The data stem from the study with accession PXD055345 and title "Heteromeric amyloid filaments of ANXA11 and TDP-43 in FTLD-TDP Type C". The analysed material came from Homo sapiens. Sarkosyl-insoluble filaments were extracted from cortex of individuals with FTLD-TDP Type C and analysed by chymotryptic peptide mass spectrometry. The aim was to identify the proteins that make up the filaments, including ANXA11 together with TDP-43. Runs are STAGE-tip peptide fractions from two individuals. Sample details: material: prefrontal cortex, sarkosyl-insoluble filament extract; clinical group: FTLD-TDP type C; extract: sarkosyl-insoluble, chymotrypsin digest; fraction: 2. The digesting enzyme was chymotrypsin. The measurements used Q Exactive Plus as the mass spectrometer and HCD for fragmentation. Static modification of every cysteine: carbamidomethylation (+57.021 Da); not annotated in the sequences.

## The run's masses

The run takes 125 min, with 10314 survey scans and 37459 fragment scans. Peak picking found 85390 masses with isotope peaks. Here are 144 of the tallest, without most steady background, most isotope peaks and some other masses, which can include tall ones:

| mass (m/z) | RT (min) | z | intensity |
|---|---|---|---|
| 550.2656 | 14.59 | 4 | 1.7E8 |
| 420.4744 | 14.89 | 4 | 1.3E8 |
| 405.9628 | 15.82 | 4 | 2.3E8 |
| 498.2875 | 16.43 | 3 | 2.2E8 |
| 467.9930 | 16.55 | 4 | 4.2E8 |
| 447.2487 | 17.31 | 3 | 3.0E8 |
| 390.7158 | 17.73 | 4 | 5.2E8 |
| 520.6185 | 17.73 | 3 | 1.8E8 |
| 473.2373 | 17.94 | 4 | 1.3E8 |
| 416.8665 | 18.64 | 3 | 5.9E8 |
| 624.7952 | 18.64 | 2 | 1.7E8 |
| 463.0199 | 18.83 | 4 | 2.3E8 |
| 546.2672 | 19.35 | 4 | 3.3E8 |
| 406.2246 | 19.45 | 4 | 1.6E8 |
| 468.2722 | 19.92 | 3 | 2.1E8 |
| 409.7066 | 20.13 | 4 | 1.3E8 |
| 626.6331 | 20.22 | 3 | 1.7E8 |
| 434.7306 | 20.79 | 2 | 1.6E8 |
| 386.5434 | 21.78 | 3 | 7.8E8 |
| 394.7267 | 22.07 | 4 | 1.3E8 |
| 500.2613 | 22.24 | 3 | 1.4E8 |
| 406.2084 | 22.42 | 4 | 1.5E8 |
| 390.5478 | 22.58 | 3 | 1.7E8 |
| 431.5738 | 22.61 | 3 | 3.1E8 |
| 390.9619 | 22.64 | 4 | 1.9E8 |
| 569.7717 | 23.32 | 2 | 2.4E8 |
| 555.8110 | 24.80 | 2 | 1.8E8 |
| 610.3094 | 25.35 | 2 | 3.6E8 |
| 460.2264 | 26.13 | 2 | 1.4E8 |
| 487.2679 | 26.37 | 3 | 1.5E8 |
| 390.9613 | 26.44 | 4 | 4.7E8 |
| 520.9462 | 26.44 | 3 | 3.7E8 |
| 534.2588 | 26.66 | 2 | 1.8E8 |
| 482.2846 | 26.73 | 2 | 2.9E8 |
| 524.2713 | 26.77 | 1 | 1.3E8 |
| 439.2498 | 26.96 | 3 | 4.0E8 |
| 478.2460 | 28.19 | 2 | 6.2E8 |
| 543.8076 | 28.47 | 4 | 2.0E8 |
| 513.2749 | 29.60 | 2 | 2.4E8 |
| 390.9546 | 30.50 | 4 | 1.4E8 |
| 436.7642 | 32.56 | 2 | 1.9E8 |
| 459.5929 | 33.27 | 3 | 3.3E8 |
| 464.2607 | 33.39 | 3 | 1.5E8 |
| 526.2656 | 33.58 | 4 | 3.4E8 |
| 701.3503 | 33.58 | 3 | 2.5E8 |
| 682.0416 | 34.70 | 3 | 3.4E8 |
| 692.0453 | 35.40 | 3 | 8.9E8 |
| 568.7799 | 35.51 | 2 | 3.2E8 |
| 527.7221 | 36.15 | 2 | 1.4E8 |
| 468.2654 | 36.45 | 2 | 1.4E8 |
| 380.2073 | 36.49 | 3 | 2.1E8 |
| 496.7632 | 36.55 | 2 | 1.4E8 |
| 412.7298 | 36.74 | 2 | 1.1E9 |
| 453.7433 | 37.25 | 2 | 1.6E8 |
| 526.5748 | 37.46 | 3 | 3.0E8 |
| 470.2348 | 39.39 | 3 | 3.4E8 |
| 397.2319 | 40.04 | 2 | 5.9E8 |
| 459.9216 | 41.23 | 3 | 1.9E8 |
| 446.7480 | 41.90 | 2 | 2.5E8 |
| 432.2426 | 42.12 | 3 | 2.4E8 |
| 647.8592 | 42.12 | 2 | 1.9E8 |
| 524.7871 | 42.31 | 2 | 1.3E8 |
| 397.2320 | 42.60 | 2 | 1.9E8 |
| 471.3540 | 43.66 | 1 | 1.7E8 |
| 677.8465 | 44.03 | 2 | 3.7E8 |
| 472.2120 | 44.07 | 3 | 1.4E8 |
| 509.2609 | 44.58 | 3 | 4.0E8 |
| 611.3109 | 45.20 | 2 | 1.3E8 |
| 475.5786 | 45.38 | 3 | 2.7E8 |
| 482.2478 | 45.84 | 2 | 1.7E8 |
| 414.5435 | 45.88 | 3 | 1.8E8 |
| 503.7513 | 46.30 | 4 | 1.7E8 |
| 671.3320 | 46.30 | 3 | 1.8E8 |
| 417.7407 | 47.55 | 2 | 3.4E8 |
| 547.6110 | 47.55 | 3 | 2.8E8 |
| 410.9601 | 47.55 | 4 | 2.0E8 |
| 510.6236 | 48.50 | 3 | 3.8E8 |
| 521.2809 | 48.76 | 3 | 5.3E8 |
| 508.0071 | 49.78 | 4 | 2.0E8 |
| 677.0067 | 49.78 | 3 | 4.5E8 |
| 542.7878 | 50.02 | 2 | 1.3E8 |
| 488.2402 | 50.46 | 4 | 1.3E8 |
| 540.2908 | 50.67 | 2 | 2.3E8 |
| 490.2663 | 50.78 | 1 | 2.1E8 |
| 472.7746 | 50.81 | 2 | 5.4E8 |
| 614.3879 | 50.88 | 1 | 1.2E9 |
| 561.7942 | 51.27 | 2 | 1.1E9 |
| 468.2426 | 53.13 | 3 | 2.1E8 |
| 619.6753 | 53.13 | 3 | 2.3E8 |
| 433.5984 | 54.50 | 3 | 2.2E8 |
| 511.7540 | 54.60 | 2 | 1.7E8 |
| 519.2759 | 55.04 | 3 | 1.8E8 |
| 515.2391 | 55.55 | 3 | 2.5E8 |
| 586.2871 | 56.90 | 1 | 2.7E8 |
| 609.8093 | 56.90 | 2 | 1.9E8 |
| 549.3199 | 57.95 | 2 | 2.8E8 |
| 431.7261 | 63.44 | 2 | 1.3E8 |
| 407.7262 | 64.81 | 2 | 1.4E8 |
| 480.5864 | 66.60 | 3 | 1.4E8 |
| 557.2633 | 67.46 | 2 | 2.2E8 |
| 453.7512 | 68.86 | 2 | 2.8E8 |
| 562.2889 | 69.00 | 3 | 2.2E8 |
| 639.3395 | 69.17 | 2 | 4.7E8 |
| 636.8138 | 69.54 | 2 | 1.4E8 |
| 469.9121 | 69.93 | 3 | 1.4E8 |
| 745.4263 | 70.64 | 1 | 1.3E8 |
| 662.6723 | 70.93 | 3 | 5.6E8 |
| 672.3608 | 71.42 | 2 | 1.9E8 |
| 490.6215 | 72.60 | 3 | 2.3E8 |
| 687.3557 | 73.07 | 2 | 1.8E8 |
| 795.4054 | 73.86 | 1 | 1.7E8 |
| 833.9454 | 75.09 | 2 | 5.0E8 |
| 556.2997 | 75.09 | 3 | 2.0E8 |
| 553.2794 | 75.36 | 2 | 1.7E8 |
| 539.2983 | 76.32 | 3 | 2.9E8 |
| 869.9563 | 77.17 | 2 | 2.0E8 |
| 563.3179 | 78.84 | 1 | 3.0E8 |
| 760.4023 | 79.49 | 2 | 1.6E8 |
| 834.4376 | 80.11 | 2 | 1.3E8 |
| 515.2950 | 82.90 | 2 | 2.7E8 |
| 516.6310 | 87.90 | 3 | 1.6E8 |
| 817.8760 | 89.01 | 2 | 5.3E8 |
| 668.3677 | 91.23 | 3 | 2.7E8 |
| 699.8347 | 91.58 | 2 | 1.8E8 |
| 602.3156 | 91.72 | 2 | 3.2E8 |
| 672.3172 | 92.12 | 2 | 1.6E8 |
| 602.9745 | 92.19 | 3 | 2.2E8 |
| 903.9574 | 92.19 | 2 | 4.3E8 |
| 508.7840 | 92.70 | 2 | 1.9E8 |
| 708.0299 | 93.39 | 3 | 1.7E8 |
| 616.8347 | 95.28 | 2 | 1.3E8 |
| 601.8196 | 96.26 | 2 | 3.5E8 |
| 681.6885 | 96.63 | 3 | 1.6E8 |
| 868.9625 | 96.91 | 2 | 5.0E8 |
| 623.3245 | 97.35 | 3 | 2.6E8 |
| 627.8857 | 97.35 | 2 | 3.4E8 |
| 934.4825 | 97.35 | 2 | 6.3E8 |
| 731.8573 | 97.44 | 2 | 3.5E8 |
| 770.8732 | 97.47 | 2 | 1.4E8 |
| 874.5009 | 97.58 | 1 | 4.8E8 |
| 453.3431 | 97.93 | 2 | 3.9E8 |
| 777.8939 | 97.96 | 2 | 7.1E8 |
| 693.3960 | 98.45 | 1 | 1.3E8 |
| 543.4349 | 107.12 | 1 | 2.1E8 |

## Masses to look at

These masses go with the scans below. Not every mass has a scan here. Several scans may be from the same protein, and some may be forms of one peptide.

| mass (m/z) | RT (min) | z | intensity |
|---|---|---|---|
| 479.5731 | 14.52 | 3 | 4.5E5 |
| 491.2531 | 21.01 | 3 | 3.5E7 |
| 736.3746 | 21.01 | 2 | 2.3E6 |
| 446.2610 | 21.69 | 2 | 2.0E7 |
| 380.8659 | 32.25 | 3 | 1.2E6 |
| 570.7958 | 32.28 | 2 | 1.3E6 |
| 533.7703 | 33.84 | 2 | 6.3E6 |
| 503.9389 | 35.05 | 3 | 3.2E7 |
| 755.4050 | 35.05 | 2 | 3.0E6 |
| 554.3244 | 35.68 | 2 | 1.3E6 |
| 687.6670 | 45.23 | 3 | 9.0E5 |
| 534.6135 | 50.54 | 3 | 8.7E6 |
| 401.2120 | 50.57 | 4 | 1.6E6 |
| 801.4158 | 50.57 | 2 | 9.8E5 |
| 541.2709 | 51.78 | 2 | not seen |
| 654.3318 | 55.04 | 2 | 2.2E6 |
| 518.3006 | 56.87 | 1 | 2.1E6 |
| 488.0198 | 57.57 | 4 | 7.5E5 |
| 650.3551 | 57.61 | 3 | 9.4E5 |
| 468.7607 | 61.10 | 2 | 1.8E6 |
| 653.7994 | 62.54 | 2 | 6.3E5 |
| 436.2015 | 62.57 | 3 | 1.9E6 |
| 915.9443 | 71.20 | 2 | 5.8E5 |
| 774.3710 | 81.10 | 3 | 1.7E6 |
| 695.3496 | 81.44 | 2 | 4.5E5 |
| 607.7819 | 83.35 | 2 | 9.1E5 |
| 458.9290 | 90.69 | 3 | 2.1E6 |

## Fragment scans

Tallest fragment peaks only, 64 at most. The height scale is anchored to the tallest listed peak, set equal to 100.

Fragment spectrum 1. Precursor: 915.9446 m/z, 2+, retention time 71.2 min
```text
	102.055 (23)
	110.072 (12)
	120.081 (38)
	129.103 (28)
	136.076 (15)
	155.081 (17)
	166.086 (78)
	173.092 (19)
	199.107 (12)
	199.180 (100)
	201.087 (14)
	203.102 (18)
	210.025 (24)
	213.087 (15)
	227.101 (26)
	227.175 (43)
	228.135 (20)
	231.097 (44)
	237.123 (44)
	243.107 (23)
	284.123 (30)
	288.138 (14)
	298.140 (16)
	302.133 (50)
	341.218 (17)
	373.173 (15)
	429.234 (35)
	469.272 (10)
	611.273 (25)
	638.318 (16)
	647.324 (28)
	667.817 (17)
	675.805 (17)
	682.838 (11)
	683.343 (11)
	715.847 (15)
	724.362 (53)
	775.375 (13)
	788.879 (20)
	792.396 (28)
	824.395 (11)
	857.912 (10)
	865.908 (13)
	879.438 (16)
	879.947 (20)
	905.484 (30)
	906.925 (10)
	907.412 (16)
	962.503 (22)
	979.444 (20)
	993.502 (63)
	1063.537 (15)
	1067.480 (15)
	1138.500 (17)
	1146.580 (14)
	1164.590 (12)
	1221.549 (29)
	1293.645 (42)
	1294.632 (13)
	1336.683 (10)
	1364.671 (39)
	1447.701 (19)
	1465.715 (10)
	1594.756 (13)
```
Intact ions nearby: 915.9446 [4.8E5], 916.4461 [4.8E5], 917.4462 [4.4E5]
Labelled peaks: 166.086 y1 +F; 237.123 y2 +A; 227.175 b2 +LI; 341.218 b3 +N; 469.272 b4 +Q; 792.396 b7 +GEH; 905.484 b8 +L; 962.503 b9 +G; 1063.537 b10 +T; 1164.590 b11 +T; 1293.645 b12 +E; 647.324 b12++; 1364.671 b13 +A; 682.838 b13++; 1465.715 b14 +T; 1594.756 b15 +E; 638.318 b6-NH3; 775.375 b7-NH3; 1146.580 b11-H2O; 1447.701 b14-H2O; 724.362 b14-H2O++; 788.879 b15-H2O++; 824.395 b16-H2O++; 199.180 a2; 1336.683 a13; 906.925 prec-H2O++; 155.081 internal AT-H2O; 173.092 internal AT; 201.087 internal EA; 203.102 internal TT; 213.087 internal TE-H2O; 228.135 internal IN; 231.097 internal TE; 243.107 internal NQ; 284.123 internal TEA-H2O; 302.133 internal TEA; 373.173 internal ATEA; 102.055 immonium E; 110.072 immonium H; 120.081 immonium F; 683.343 b13++ isotope
Best candidate: LINQGEHLGTTEATEAF, 0.99
Protein: Coatomer subunit gamma-1 (COPG1, Q9Y678)

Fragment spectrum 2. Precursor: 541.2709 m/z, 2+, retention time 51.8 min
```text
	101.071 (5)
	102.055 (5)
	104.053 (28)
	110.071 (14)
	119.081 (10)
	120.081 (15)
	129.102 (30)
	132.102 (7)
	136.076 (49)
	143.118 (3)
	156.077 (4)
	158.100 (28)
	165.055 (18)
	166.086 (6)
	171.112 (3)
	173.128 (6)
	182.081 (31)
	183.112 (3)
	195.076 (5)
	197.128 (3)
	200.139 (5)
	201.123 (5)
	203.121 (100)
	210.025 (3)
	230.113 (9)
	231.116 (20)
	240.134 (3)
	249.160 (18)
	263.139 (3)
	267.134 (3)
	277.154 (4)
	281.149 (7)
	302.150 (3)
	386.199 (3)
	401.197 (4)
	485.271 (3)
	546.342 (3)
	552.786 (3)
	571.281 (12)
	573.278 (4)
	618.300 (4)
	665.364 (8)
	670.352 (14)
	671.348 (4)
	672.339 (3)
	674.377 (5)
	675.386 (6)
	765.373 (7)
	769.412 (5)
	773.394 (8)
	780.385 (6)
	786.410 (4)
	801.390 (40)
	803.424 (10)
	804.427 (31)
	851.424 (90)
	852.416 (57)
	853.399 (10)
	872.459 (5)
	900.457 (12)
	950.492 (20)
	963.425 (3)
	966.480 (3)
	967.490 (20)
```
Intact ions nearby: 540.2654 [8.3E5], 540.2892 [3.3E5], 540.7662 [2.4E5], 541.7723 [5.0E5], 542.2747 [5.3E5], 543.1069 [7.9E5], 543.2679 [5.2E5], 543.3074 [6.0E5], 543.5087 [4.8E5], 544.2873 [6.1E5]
Labelled peaks: 182.081 y1 +Y; 281.149 y2 +V; 665.364 y5 +RVE; 780.385 y6 +D; 851.424 y7 +A; 950.492 y8 +V; 231.116 b2 +MV; 302.150 b3 +A; 573.278 b5 +DR; 801.390 b7 +VE; 401.197 b7++; 900.457 b8 +V; 263.139 y2-H2O; 203.121 a2; 773.394 a7; 872.459 a8; 143.118 internal VA-CO; 171.112 internal VA; 102.055 immonium E; 104.053 immonium M; 136.076 immonium Y
Best candidate: MVADRVEVY, 0.99
Protein: Heat shock protein 75 kDa, mitochondrial (TRAP1, Q12931)

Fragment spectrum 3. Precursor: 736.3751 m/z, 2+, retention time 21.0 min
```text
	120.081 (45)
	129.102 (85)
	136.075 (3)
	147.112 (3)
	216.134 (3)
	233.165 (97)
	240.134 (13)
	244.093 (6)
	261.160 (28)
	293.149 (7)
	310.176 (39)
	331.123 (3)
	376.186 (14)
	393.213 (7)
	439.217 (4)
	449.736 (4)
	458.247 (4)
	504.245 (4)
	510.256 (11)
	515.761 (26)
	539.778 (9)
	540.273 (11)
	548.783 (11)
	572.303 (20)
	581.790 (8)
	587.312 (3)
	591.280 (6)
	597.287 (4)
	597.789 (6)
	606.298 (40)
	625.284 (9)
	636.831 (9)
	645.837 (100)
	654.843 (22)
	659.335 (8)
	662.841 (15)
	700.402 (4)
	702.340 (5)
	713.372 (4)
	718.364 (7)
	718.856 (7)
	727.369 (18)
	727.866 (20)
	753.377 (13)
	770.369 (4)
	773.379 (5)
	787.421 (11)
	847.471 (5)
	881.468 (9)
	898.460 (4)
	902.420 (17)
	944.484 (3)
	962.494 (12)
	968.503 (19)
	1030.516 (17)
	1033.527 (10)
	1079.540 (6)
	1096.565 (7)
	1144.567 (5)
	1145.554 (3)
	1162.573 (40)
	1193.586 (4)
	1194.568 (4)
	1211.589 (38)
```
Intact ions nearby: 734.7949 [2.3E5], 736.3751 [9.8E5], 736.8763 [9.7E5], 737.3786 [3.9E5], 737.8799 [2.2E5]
Labelled peaks: 310.176 y2 +KY; 439.217 y3 +E; 510.256 y4 +A; 625.284 y5 +D; 753.377 y6 +K; 881.468 y7 +K; 968.503 y8 +S; 1096.565 y9 +Q; 548.783 y9++; 1211.589 y10 +D; 606.298 y10++; 662.841 y11++ +I; 261.160 b2 +FI; 376.186 b3 +D; 504.245 b4 +Q; 591.280 b5 +S; 847.471 b7 +KK; 962.494 b8 +D; 1033.527 b9 +A; 1162.573 b10 +E; 581.790 b10++; 645.837 b11++ +K; 293.149 y2-NH3; 1079.540 y9-NH3; 539.778 y9-H2O++; 540.273 y9-NH3++; 1193.586 y10-H2O; 1194.568 y10-NH3; 597.287 y10-H2O++; 597.789 y10-NH3++; 702.340 b6-NH3; 944.484 b8-H2O; 1144.567 b10-H2O; 1145.554 b10-NH3; 636.831 b11-H2O++; 233.165 a2; 727.369 prec-H2O++; 727.866 prec-NH3++; 216.134 internal SK; 244.093 internal DQ; 331.123 internal DQS; 120.081 immonium F; 136.075 immonium Y
Best candidate: FIDQSKKDAEKY, 0.99
Protein: Heat shock protein 75 kDa, mitochondrial (TRAP1, Q12931)

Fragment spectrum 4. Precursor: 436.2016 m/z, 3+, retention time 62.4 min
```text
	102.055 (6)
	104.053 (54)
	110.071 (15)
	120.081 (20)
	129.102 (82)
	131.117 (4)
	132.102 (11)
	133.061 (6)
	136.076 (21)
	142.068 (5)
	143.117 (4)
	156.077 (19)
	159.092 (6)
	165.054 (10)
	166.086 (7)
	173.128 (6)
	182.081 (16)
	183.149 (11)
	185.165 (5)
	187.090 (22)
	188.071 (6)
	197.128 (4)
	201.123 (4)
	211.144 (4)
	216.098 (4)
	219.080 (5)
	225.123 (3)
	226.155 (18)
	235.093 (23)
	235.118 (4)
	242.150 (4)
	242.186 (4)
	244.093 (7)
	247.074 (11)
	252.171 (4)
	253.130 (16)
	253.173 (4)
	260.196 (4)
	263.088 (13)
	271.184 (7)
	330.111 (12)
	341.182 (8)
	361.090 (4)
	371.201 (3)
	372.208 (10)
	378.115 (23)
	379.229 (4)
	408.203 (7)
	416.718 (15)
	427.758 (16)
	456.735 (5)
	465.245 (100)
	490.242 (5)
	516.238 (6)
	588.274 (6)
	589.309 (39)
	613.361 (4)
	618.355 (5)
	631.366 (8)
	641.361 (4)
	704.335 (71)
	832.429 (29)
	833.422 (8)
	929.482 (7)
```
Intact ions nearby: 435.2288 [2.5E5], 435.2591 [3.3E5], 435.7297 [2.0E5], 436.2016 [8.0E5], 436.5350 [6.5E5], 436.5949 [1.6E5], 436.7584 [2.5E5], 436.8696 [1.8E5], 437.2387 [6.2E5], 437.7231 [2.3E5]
Labelled peaks: 490.242 y3 +REW; 589.309 y4 +V; 704.335 y5 +D; 832.429 y6 +K; 416.718 y6++; 929.482 y7 +P; 465.245 y7++; 588.274 y9++ +MD; 263.088 b2 +MM; 378.115 b3 +D; 408.203 y6-NH3++; 456.735 y7-NH3++; 235.093 a2; 219.080 internal MD-CO; 226.155 internal PK; 247.074 internal MD; 341.182 internal DPK; 371.201 internal DVR; 102.055 immonium E; 104.053 immonium M; 159.092 immonium W
Best candidate: MMDPKDVREW, 0.99
Protein: Heat shock protein 75 kDa, mitochondrial (TRAP1, Q12931)

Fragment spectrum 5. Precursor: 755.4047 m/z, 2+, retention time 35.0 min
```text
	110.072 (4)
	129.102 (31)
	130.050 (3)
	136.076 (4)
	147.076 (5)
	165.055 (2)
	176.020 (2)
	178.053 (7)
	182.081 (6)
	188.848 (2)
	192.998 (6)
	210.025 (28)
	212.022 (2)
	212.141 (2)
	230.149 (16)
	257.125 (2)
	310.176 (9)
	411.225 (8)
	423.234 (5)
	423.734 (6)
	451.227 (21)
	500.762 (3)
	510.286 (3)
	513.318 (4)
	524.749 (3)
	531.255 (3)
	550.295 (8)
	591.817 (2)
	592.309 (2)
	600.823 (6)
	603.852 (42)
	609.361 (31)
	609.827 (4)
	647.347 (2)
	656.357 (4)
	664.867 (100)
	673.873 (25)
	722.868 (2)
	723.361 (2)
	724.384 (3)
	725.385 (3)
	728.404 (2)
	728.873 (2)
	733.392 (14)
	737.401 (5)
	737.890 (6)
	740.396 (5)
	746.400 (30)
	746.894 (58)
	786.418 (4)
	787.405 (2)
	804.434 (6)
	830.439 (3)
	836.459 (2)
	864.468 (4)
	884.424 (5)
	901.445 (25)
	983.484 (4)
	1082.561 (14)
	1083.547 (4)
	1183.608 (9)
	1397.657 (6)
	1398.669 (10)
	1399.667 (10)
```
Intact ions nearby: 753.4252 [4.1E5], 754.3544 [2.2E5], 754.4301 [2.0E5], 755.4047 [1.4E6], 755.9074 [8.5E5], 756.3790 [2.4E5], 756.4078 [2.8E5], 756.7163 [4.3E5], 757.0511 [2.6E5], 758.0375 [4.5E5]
Labelled peaks: 182.081 y1 +Y; 310.176 y2 +K; 411.225 y3 +T; 609.361 y5 +VV; 724.384 y6 +D; 603.852 y10++; 531.255 b5; 786.418 b7 +VR; 901.445 b8 +D; 451.227 b8++; 500.762 b9++ +V; 550.295 b10++ +V; 600.823 b11++ +T; 664.867 b12++ +K; 884.424 b8-NH3; 983.484 b9-NH3; 1082.561 b10-NH3; 1183.608 b11-NH3; 591.817 b11-H2O++; 592.309 b11-NH3++; 656.357 b12-NH3++; 147.076 a2; 746.400 prec-H2O++; 746.894 prec-NH3++; 212.141 internal TK-H2O; 230.149 internal TK; 136.076 immonium Y
Best candidate: SSEARVRDVVTKY, 0.99
Protein: Heat shock protein 75 kDa, mitochondrial (TRAP1, Q12931)

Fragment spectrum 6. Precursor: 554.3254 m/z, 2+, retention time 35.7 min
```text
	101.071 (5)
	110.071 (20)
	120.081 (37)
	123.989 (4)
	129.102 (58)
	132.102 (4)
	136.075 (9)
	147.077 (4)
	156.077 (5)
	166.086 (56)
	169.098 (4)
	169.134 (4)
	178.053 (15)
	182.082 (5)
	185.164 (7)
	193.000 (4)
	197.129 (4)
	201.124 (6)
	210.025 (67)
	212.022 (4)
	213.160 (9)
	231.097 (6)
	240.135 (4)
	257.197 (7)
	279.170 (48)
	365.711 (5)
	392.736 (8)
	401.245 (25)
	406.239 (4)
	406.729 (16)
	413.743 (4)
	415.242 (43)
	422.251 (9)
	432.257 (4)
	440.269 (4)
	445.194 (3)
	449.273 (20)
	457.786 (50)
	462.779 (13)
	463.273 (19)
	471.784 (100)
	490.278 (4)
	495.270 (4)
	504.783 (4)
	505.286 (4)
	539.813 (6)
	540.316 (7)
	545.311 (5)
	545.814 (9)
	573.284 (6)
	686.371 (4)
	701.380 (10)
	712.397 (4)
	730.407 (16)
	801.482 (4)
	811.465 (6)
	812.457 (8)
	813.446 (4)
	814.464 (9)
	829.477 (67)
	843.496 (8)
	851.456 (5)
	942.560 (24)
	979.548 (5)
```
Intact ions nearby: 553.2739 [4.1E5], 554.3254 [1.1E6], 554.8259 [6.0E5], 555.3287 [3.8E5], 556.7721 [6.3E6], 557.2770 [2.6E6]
Labelled peaks: 166.086 y1 +F; 279.170 y2 +L; 851.456 y7; 979.548 y8 +K; 490.278 y8++; 257.197 b2 +KK; 730.407 b6; 365.711 b6++; 829.477 b7 +V; 415.242 b7++; 942.560 b8 +L; 471.784 b8++; 712.397 b6-H2O; 811.465 b7-H2O; 812.457 b7-NH3; 406.239 b7-H2O++; 406.729 b7-NH3++; 462.779 b8-H2O++; 463.273 b8-NH3++; 801.482 a7; 545.814 prec-NH3++; 185.164 internal VL-CO; 213.160 internal VL; 231.097 internal TE; 445.194 internal DTEV; 120.081 immonium F
Best candidate: KKKDTEVLF, 0.99
Protein: Heat shock protein 75 kDa, mitochondrial (TRAP1, Q12931)

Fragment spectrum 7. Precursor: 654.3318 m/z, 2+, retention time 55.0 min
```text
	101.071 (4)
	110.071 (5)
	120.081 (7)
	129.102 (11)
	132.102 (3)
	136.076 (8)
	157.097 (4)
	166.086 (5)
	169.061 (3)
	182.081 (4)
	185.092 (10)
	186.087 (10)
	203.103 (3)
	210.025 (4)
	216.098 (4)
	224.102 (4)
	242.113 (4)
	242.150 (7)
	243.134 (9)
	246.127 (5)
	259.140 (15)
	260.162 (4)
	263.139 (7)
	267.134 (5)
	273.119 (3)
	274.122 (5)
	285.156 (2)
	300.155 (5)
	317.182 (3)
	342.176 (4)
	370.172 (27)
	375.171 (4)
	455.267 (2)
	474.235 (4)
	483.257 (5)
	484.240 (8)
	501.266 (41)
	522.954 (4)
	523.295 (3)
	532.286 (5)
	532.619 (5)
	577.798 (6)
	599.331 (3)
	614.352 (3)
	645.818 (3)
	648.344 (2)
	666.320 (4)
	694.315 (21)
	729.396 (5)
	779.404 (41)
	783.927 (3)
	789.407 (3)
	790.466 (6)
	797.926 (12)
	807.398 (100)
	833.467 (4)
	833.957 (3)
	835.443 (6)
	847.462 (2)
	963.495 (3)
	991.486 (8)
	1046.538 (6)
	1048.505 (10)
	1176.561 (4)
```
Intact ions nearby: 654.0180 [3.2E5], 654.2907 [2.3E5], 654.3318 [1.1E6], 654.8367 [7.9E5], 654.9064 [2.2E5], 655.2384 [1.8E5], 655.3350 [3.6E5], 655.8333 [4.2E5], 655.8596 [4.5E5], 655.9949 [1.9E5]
Labelled peaks: 132.102 y1 +L; 260.162 y2 +Q; 317.182 y3 +G; 501.266 y5 +PS; 614.352 y6 +L; 694.315 b6; 807.398 b7 +L; 991.486 b9 +PS; 1048.505 b10 +G; 1176.561 b11 +Q; 242.150 y2-H2O; 243.134 y2-NH3; 300.155 y3-NH3; 483.257 y5-H2O; 484.240 y5-NH3; 666.320 a6; 779.404 a7; 963.495 a9; 645.818 prec-NH3++; 157.097 internal PS-CO; 185.092 internal PS; 186.087 internal GQ; 224.102 internal PSG-H2O; 242.113 internal PSG; 273.119 internal SGQ; 370.172 internal PSGQ; 101.071 immonium Q; 136.076 immonium Y
Best candidate: RYESSALPSGQL, 0.90
Protein: Heat shock protein 75 kDa, mitochondrial (TRAP1, Q12931)

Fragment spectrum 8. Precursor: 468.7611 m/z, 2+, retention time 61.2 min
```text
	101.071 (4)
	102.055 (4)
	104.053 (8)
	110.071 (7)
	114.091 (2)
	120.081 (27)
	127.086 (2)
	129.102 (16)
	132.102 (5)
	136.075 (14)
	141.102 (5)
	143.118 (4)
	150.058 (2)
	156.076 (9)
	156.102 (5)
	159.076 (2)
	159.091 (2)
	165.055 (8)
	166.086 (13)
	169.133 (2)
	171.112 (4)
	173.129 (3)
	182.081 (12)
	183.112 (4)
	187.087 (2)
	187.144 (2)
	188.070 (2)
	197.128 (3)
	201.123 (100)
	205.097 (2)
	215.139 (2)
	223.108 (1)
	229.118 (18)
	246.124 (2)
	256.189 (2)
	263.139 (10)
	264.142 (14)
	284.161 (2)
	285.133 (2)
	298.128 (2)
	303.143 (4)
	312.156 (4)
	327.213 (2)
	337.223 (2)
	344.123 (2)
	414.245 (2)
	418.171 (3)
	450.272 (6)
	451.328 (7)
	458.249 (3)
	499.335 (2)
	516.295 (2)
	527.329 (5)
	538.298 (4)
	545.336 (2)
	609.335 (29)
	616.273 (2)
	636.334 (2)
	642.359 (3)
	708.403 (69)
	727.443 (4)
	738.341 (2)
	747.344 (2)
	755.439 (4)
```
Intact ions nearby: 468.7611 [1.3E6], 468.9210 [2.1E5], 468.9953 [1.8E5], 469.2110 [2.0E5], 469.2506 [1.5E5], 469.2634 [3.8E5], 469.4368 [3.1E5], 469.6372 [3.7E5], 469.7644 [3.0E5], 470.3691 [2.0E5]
Labelled peaks: 182.081 y1 +Y; 538.298 y4 +RSL; 609.335 y5 +A; 708.403 y6 +V; 229.118 b2 +DI; 642.359 b6; 755.439 b7 +L; 201.123 a2; 727.443 a7; 143.118 internal VA-CO; 171.112 internal VA; 327.213 internal VAR; 414.245 internal VARS; 136.075 immonium Y
Best candidate: DIVARSLY, 0.99
Protein: Heat shock protein 75 kDa, mitochondrial (TRAP1, Q12931)

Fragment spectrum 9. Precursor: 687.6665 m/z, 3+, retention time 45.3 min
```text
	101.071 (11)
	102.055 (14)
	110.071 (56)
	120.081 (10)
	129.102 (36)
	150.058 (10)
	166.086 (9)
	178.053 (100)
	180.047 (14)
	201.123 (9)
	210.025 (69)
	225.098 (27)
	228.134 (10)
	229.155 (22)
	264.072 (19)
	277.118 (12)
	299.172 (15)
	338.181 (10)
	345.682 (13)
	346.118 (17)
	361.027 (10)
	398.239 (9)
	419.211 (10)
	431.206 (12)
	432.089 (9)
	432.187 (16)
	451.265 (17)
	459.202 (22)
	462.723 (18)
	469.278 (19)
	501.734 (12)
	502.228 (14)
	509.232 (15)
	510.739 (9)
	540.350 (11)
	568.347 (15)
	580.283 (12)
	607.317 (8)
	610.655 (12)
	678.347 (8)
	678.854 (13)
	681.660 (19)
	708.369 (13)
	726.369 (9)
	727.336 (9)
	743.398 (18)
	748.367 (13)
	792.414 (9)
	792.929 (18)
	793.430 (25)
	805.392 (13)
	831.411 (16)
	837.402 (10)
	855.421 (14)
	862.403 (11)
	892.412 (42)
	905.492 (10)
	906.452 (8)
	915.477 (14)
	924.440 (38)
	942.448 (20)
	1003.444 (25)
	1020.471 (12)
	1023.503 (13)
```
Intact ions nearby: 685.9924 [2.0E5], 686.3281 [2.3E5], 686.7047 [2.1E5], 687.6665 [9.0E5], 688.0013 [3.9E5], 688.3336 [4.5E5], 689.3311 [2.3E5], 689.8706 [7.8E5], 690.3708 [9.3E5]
Labelled peaks: 166.086 y1 +F; 432.187 y3 +HE; 748.367 y6 +TSK; 892.412 y8 +GS; 1020.471 y9 +Q; 510.739 y9++; 862.403 y16++; 225.098 b2 +HS; 338.181 b3 +I; 451.265 b4 +I; 726.369 b7 +SST; 855.421 b8 +E; 942.448 b9 +S; 277.118 y2-H2O; 1003.444 y9-NH3; 501.734 y9-H2O++; 502.228 y9-NH3++; 607.317 b6-H2O; 708.369 b7-H2O; 837.402 b8-H2O; 419.211 b8-H2O++; 924.440 b9-H2O; 462.723 b9-H2O++; 1023.503 b10-H2O; 681.660 prec-H2O+++; 201.123 internal SI; 228.134 internal VQ; 101.071 immonium Q; 102.055 immonium E; 110.071 immonium H; 120.081 immonium F
Best candidate: HSIISSTESVQGSTSKHEF, 0.99
Protein: Heat shock protein 75 kDa, mitochondrial (TRAP1, Q12931)

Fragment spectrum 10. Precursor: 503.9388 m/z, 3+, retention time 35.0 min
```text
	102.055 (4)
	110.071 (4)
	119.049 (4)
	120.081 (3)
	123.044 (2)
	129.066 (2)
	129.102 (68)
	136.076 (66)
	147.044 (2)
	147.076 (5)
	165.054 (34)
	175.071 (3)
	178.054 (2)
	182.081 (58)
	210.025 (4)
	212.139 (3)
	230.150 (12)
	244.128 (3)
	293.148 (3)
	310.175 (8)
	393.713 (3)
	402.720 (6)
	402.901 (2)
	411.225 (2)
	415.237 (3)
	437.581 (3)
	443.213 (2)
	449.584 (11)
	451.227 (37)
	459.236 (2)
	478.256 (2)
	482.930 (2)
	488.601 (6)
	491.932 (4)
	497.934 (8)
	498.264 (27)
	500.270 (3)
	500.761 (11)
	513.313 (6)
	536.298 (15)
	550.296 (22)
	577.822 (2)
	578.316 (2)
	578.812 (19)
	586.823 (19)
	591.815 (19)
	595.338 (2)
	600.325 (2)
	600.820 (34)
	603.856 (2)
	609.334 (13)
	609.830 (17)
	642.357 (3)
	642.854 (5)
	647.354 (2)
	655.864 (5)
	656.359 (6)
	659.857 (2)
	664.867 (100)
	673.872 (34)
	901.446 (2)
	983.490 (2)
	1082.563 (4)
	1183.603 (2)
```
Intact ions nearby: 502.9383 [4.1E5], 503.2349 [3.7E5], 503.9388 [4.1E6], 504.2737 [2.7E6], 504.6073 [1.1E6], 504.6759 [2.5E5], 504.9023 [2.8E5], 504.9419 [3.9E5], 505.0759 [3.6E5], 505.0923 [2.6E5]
The same neutral mass as scan 5, in a different charge state and at about the same time. Shared peaks include scan 5's b9++, b10++, b11++, b12++, y1, y2, y3 and y10++.
Labelled peaks: 182.081 y1 +Y; 310.175 y2 +K; 411.225 y3 +T; 603.856 y10++; 402.901 y10+++; 175.071 b2 +SS; 393.713 b7++; 901.446 b8 +D; 451.227 b8++; 500.761 b9++ +V; 550.296 b10++ +V; 600.820 b11++ +T; 664.867 b12++ +K; 293.148 y2-NH3; 595.338 y10-NH3++; 659.857 y11-NH3++; 983.490 b9-NH3; 1082.563 b10-NH3; 1183.603 b11-NH3; 591.815 b11-H2O++; 655.864 b12-H2O++; 656.359 b12-NH3++; 147.076 a2; 497.934 prec-H2O+++; 498.264 prec-NH3+++; 212.139 internal TK-H2O; 230.150 internal TK; 102.055 immonium E; 136.076 immonium Y
Best candidate: SSEARVRDVVTKY, 0.99
Protein: Heat shock protein 75 kDa, mitochondrial (TRAP1, Q12931)

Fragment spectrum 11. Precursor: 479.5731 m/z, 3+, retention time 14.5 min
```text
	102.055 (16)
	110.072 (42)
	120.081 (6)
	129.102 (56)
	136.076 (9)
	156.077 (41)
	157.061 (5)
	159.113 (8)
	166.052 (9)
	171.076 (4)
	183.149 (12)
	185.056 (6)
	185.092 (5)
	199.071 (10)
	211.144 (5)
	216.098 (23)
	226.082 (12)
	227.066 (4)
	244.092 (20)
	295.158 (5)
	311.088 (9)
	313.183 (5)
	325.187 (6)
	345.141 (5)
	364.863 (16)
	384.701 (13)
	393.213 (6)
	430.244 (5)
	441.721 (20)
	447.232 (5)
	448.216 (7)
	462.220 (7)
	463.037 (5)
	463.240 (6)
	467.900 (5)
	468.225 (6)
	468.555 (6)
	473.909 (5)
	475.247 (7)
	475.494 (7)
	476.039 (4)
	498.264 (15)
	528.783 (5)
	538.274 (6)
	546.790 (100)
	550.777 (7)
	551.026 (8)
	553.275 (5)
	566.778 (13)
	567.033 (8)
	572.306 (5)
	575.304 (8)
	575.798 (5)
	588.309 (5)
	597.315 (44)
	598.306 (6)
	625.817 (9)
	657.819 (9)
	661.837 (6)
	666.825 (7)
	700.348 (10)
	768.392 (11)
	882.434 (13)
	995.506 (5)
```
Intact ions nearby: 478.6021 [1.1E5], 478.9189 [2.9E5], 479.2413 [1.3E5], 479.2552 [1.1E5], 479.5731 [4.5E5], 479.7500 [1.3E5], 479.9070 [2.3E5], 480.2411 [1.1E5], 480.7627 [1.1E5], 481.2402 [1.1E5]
Labelled peaks: 156.077 y1 +H; 768.392 y6; 384.701 y6++; 882.434 y7 +N; 441.721 y7++; 498.264 y8++ +I; 546.790 y9++ +P; 364.863 y9+++; 597.315 y10++ +T; 661.837 y11++ +E; 244.092 b2 +NE; 345.141 b3 +T; 538.274 y9-NH3++; 588.309 y10-H2O++; 226.082 b2-H2O; 227.066 b2-NH3; 216.098 a2; 183.149 internal PI-CO; 211.144 internal PI; 325.187 internal PIN; 102.055 immonium E; 110.072 immonium H
Best candidate: NETPINPRKCAH, 0.99
Protein: Coatomer subunit gamma-1 (COPG1, Q9Y678)

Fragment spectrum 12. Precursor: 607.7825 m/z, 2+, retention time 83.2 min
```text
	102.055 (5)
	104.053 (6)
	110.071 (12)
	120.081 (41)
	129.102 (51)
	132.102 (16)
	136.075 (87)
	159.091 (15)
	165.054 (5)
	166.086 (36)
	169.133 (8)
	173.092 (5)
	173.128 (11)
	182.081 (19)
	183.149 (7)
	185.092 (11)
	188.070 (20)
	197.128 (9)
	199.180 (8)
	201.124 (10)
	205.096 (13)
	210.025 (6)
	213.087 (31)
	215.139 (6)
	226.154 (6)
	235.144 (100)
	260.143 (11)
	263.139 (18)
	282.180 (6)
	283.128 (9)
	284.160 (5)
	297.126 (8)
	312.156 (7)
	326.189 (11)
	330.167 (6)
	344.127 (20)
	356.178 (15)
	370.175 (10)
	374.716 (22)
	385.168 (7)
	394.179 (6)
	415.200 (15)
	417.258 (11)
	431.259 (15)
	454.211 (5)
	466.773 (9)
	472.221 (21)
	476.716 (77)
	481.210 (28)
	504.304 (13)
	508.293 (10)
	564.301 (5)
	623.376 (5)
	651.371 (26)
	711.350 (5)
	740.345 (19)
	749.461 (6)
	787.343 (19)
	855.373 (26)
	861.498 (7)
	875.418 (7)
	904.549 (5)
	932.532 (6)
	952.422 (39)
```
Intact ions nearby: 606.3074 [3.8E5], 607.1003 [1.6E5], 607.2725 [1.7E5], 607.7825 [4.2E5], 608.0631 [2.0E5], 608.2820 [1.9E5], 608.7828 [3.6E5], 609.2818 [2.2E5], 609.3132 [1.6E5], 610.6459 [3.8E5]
Labelled peaks: 166.086 y1 +F; 297.126 y2 +M; 481.210 y4 +PS; 740.345 y6 +MK; 855.373 y7 +D; 952.422 y8 +P; 476.716 y8++; 263.139 b2 +YV; 235.144 a2; 169.133 internal VP-CO; 185.092 internal PS; 197.128 internal VP; 213.087 internal PD; 226.154 internal KP; 260.143 internal MK; 312.156 internal VPD; 344.127 internal PDM; 472.221 internal PDMK; 104.053 immonium M; 120.081 immonium F; 136.075 immonium Y
Best candidate: YVPDMKPSMF, 0.95
Protein: Heat shock protein 75 kDa, mitochondrial (TRAP1, Q12931)

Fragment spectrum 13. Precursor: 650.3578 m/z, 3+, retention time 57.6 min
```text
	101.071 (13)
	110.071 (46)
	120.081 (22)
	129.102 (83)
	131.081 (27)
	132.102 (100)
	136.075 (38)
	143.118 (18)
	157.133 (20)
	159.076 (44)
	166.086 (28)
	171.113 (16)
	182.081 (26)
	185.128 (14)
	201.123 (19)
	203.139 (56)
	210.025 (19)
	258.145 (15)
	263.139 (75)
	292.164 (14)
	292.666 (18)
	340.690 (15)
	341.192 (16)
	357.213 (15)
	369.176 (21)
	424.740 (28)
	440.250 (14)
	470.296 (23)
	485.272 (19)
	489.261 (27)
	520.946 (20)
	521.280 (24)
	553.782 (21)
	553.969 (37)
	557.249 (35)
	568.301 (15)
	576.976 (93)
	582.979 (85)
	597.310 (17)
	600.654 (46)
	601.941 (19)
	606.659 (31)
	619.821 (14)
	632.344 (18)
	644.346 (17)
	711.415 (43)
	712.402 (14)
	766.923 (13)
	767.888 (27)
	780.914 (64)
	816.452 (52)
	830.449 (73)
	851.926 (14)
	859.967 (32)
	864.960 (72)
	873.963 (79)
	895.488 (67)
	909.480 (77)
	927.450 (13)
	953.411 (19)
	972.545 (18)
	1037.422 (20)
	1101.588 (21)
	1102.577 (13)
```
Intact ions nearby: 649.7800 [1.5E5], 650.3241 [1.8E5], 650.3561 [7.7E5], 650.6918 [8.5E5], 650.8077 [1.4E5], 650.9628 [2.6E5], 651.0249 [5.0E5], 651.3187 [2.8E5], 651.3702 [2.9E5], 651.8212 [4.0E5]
Labelled peaks: 132.102 y1 +L; 203.139 y2 +A; 972.545 y10; 1101.588 y11 +E; 619.821 y12++ +H; 711.415 b6; 424.740 b7++ +H; 489.261 b8++ +E; 553.782 b9++ +E; 780.914 b14++; 830.449 b15++ +V; 873.963 b16++ +S; 909.480 b17++ +A; 185.128 y2-H2O; 864.960 b16-H2O++; 644.346 prec-H2O+++; 258.145 internal AVS; 110.071 immonium H
Best candidate: NRVVLEHEEVRAGAVSAL, 0.90
Protein: Coatomer subunit gamma-1 (COPG1, Q9Y678)

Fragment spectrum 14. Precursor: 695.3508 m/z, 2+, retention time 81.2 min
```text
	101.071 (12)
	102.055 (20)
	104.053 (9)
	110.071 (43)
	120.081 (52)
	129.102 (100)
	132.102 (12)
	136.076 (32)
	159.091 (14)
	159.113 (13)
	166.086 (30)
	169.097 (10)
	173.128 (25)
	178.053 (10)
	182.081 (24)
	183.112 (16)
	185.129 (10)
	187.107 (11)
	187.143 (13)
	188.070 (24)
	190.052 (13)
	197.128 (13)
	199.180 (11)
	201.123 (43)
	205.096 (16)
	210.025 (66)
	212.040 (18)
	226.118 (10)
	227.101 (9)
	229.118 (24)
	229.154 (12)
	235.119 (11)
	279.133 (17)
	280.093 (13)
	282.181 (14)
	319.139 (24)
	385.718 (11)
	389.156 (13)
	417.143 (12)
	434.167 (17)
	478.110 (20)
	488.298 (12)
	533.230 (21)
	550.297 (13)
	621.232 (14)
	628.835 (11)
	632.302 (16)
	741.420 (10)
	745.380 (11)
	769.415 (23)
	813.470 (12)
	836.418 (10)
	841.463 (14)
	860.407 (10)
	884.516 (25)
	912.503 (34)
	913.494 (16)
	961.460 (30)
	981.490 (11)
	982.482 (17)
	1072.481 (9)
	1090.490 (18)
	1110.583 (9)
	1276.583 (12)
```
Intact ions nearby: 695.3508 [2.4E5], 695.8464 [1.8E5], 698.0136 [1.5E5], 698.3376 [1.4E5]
Labelled peaks: 182.081 y1 +Y; 319.139 y2 +H; 434.167 y3 +D; 533.230 y4 +V; 632.302 y5 +V; 745.380 y6 +I; 860.407 y7 +D; 961.460 y8 +T; 1090.490 y9 +E; 1276.583 y11 +SV; 201.123 b2 +IS; 1072.481 y9-H2O; 183.112 b2-H2O; 282.181 b3-H2O; 173.128 a2; 102.055 immonium E; 110.071 immonium H; 136.076 immonium Y
Best candidate: ISVETDIVVDHY, 0.99
Protein: Heat shock protein 75 kDa, mitochondrial (TRAP1, Q12931)

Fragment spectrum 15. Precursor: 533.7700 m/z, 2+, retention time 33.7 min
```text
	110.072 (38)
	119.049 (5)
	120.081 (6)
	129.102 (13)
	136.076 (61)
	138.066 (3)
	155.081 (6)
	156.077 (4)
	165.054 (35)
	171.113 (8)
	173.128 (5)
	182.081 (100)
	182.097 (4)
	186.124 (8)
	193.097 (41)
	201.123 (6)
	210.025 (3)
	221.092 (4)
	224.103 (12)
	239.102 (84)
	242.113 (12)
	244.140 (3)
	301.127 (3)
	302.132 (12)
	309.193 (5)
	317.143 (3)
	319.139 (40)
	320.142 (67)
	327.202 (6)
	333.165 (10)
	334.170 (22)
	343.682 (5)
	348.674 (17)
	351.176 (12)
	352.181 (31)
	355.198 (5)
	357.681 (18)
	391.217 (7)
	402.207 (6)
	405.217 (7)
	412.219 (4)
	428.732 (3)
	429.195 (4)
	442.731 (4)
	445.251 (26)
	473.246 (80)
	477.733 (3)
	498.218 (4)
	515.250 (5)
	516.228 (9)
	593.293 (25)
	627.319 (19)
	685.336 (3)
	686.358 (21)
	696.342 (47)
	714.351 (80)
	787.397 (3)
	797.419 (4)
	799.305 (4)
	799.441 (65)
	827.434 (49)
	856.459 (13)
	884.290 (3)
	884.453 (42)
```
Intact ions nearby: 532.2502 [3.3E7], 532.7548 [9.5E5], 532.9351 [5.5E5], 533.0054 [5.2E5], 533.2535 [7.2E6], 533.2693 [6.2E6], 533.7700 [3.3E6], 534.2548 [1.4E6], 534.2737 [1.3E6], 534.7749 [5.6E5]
Labelled peaks: 182.081 y1 +Y; 239.102 y2 +G; 352.181 y3 +L; 593.293 y6 +PGS; 244.140 b2 +SR; 402.207 b4 +SA; 473.246 b5 +A; 627.319 b7 +PG; 714.351 b8 +S; 357.681 b8++; 827.434 b9 +L; 884.453 b10 +G; 442.731 b10++; 221.092 y2-H2O; 696.342 b8-H2O; 348.674 b8-H2O++; 405.217 b9-H2O++; 445.251 a5; 686.358 a8; 799.441 a9; 856.459 a10; 155.081 internal PG; 171.113 internal LG; 173.128 internal SL-CO; 201.123 internal SL; 224.103 internal PGS-H2O; 242.113 internal PGS; 355.198 internal PGSL; 412.219 internal PGSLG; 136.076 immonium Y
Best candidate: SRSAAPGSLGY isolated at M+1, 0.99
Protein: Heat shock protein 75 kDa, mitochondrial (TRAP1, Q12931)

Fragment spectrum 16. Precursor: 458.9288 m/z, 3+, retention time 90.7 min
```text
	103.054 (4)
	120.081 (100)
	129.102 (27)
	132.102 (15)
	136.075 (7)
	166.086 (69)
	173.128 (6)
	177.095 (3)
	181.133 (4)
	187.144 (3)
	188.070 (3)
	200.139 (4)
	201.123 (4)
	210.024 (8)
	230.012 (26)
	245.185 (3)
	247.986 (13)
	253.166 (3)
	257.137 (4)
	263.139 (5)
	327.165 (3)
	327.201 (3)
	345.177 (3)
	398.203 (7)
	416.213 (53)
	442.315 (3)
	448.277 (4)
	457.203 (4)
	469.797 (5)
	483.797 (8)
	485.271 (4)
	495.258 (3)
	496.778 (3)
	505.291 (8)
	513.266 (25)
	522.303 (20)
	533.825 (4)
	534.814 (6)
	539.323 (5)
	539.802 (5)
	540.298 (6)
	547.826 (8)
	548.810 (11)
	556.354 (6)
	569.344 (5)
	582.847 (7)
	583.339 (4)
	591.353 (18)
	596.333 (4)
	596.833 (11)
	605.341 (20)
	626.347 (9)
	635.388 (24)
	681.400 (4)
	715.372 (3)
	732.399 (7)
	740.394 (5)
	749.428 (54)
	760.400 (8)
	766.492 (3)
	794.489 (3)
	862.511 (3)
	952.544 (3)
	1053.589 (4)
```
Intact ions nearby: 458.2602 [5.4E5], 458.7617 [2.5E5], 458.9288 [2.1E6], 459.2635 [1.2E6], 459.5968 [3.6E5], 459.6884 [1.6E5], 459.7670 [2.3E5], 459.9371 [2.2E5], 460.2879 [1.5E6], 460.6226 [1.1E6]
Labelled peaks: 166.086 y1 +F; 522.303 y4 +RSI; 635.388 y5 +I; 749.428 y6 +N; 862.511 y7 +L; 345.177 b3 +KTD; 416.213 b4 +A; 513.266 b5 +P; 257.137 b5++; 626.347 b6 +L; 740.394 b7 +N; 505.291 b9++ +IR; 548.810 b10++ +S; 605.341 b11++ +I; 732.399 y6-NH3; 327.165 b3-H2O; 398.203 b4-H2O; 495.258 b5-H2O; 496.778 b9-NH3++; 539.802 b10-H2O++; 540.298 b10-NH3++; 596.833 b11-NH3++; 485.271 a5; 173.128 internal SI-CO; 201.123 internal SI; 681.400 internal PLNIRS; 120.081 immonium F
Best candidate: KTDAPLNIRSIF, 0.99
Protein: Heat shock protein 75 kDa, mitochondrial (TRAP1, Q12931)

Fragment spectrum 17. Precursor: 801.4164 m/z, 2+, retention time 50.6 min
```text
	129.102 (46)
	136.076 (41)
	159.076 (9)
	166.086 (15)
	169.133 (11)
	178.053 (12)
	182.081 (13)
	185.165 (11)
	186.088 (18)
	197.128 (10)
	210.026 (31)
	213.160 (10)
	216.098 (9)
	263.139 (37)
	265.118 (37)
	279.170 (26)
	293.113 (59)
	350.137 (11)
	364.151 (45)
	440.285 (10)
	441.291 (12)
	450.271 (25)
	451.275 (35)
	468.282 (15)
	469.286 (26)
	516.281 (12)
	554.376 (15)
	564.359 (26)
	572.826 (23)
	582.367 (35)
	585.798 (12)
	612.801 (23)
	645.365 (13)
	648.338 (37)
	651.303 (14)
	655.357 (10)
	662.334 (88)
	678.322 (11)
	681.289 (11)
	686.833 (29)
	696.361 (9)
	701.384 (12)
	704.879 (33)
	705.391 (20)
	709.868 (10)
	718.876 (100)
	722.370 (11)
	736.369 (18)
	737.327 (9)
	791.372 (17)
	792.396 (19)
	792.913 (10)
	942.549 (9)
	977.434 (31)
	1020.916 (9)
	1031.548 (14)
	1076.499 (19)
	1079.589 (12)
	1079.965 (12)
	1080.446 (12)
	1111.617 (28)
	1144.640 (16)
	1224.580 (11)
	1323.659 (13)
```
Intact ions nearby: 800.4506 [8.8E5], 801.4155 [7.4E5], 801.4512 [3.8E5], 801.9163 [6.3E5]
Relative to scan 6, the neutral mass is about 494.18 Da heavier. The peaks in common include that scan's y1 and y2. Shifted by that mass, divided by the ion's charge: scan 6's b6++ to 612.801 (b10++ here), b7 to 1323.659 (b11 here), b7++ to 662.334 (b11++ here), b8++ to 718.876 (b12++ here).
Labelled peaks: 166.086 y1 +F; 279.170 y2 +L; 655.357 y11++; 293.113 b2 +YE; 364.151 b3 +A; 612.801 b10++; 1323.659 b11 +V; 662.334 b11++; 718.876 b12++ +L; 709.868 b12-H2O++; 265.118 a2; 136.076 immonium Y
Best candidate: YEAMKKKDTEVLF, 0.90
Protein: Heat shock protein 75 kDa, mitochondrial (TRAP1, Q12931)

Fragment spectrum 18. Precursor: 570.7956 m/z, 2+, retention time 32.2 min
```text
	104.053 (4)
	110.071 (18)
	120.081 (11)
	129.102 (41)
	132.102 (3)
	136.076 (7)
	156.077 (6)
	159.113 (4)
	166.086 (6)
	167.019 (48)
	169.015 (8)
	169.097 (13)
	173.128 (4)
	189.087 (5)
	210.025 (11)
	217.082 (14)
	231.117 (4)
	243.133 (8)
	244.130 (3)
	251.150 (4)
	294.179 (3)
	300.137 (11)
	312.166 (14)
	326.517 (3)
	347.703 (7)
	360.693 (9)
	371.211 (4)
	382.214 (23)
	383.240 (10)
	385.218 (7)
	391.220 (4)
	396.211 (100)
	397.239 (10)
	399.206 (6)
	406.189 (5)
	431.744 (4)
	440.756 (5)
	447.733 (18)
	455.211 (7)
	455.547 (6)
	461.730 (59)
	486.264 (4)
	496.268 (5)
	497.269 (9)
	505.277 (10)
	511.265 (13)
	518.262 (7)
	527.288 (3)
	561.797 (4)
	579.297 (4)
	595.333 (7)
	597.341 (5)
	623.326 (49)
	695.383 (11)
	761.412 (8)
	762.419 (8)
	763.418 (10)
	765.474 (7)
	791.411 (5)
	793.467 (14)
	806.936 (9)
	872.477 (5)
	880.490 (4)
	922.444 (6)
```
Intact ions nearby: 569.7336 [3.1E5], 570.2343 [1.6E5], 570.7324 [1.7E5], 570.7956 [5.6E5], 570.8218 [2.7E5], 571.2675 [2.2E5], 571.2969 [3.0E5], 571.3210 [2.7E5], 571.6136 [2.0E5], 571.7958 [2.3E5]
Labelled peaks: 518.262 y5; 385.218 b3 +RLD; 486.264 b4 +T; 623.326 b5 +H; 312.166 b5++; 360.693 b6++ +P; 791.411 b7 +A; 396.211 b7++; 922.444 b8 +M; 461.730 b8++; 511.265 b9++ +V; 595.333 a5; 763.418 a7; 300.137 internal PAM; 399.206 internal PAMV; 104.053 immonium M; 110.071 immonium H
Best candidate: RLDTHPAMVT, 0.99
Protein: Heat shock protein 75 kDa, mitochondrial (TRAP1, Q12931)

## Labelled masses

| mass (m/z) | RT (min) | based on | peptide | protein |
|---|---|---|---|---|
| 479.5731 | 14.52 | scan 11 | NETPINPRKCAH | COPG1 |
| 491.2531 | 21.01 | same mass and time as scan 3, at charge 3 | FIDQSKKDAEKY | TRAP1 |
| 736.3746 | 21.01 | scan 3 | FIDQSKKDAEKY | TRAP1 |
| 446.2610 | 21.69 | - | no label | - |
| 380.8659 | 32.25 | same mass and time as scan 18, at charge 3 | RLDTHPAMVT | TRAP1 |
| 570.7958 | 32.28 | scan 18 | RLDTHPAMVT | TRAP1 |
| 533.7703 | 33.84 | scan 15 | SRSAAPGSLGY isolated at M+1 | TRAP1 |
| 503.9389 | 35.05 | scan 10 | SSEARVRDVVTKY | TRAP1 |
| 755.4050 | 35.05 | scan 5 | SSEARVRDVVTKY | TRAP1 |
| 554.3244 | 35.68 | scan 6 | KKKDTEVLF | TRAP1 |
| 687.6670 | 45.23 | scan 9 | HSIISSTESVQGSTSKHEF | TRAP1 |
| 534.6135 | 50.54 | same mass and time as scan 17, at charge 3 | YEAMKKKDTEVLF | TRAP1 |
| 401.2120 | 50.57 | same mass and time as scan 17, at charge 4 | YEAMKKKDTEVLF | TRAP1 |
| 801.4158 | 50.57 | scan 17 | YEAMKKKDTEVLF | TRAP1 |
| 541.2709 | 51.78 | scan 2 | MVADRVEVY | TRAP1 |
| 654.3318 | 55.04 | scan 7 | RYESSALPSGQL | TRAP1 |
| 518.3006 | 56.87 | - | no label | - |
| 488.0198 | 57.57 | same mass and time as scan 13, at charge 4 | NRVVLEHEEVRAGAVSAL | COPG1 |
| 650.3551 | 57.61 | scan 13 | NRVVLEHEEVRAGAVSAL | COPG1 |
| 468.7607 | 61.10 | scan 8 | DIVARSLY | TRAP1 |
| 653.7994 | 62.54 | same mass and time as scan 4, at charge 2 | MMDPKDVREW | TRAP1 |
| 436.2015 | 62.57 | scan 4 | MMDPKDVREW | TRAP1 |
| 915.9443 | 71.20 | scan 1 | LINQGEHLGTTEATEAF | COPG1 |
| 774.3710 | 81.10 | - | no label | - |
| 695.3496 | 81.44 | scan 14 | ISVETDIVVDHY | TRAP1 |
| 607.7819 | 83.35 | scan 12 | YVPDMKPSMF | TRAP1 |
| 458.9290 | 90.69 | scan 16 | KTDAPLNIRSIF | TRAP1 |

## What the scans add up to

- Scans 1, 11 and 13: 3 peptides of Coatomer subunit gamma-1 (COPG1, Q9Y678). These scans cover residues 35-46, 54-70 and 478-495 of its 874 residues.
- Scans 2, 3, 4, 5, 6, 7, 8, 9, 10, 12, 14, 15, 16, 17 and 18: 14 peptides of Heat shock protein 75 kDa, mitochondrial (TRAP1, Q12931). These scans cover residues 72-90, 99-106, 210-229, 265-277, 300-309, 332-353, 426-437, 469-480, 514-526, 548-559 and 602-611 of its 704 residues.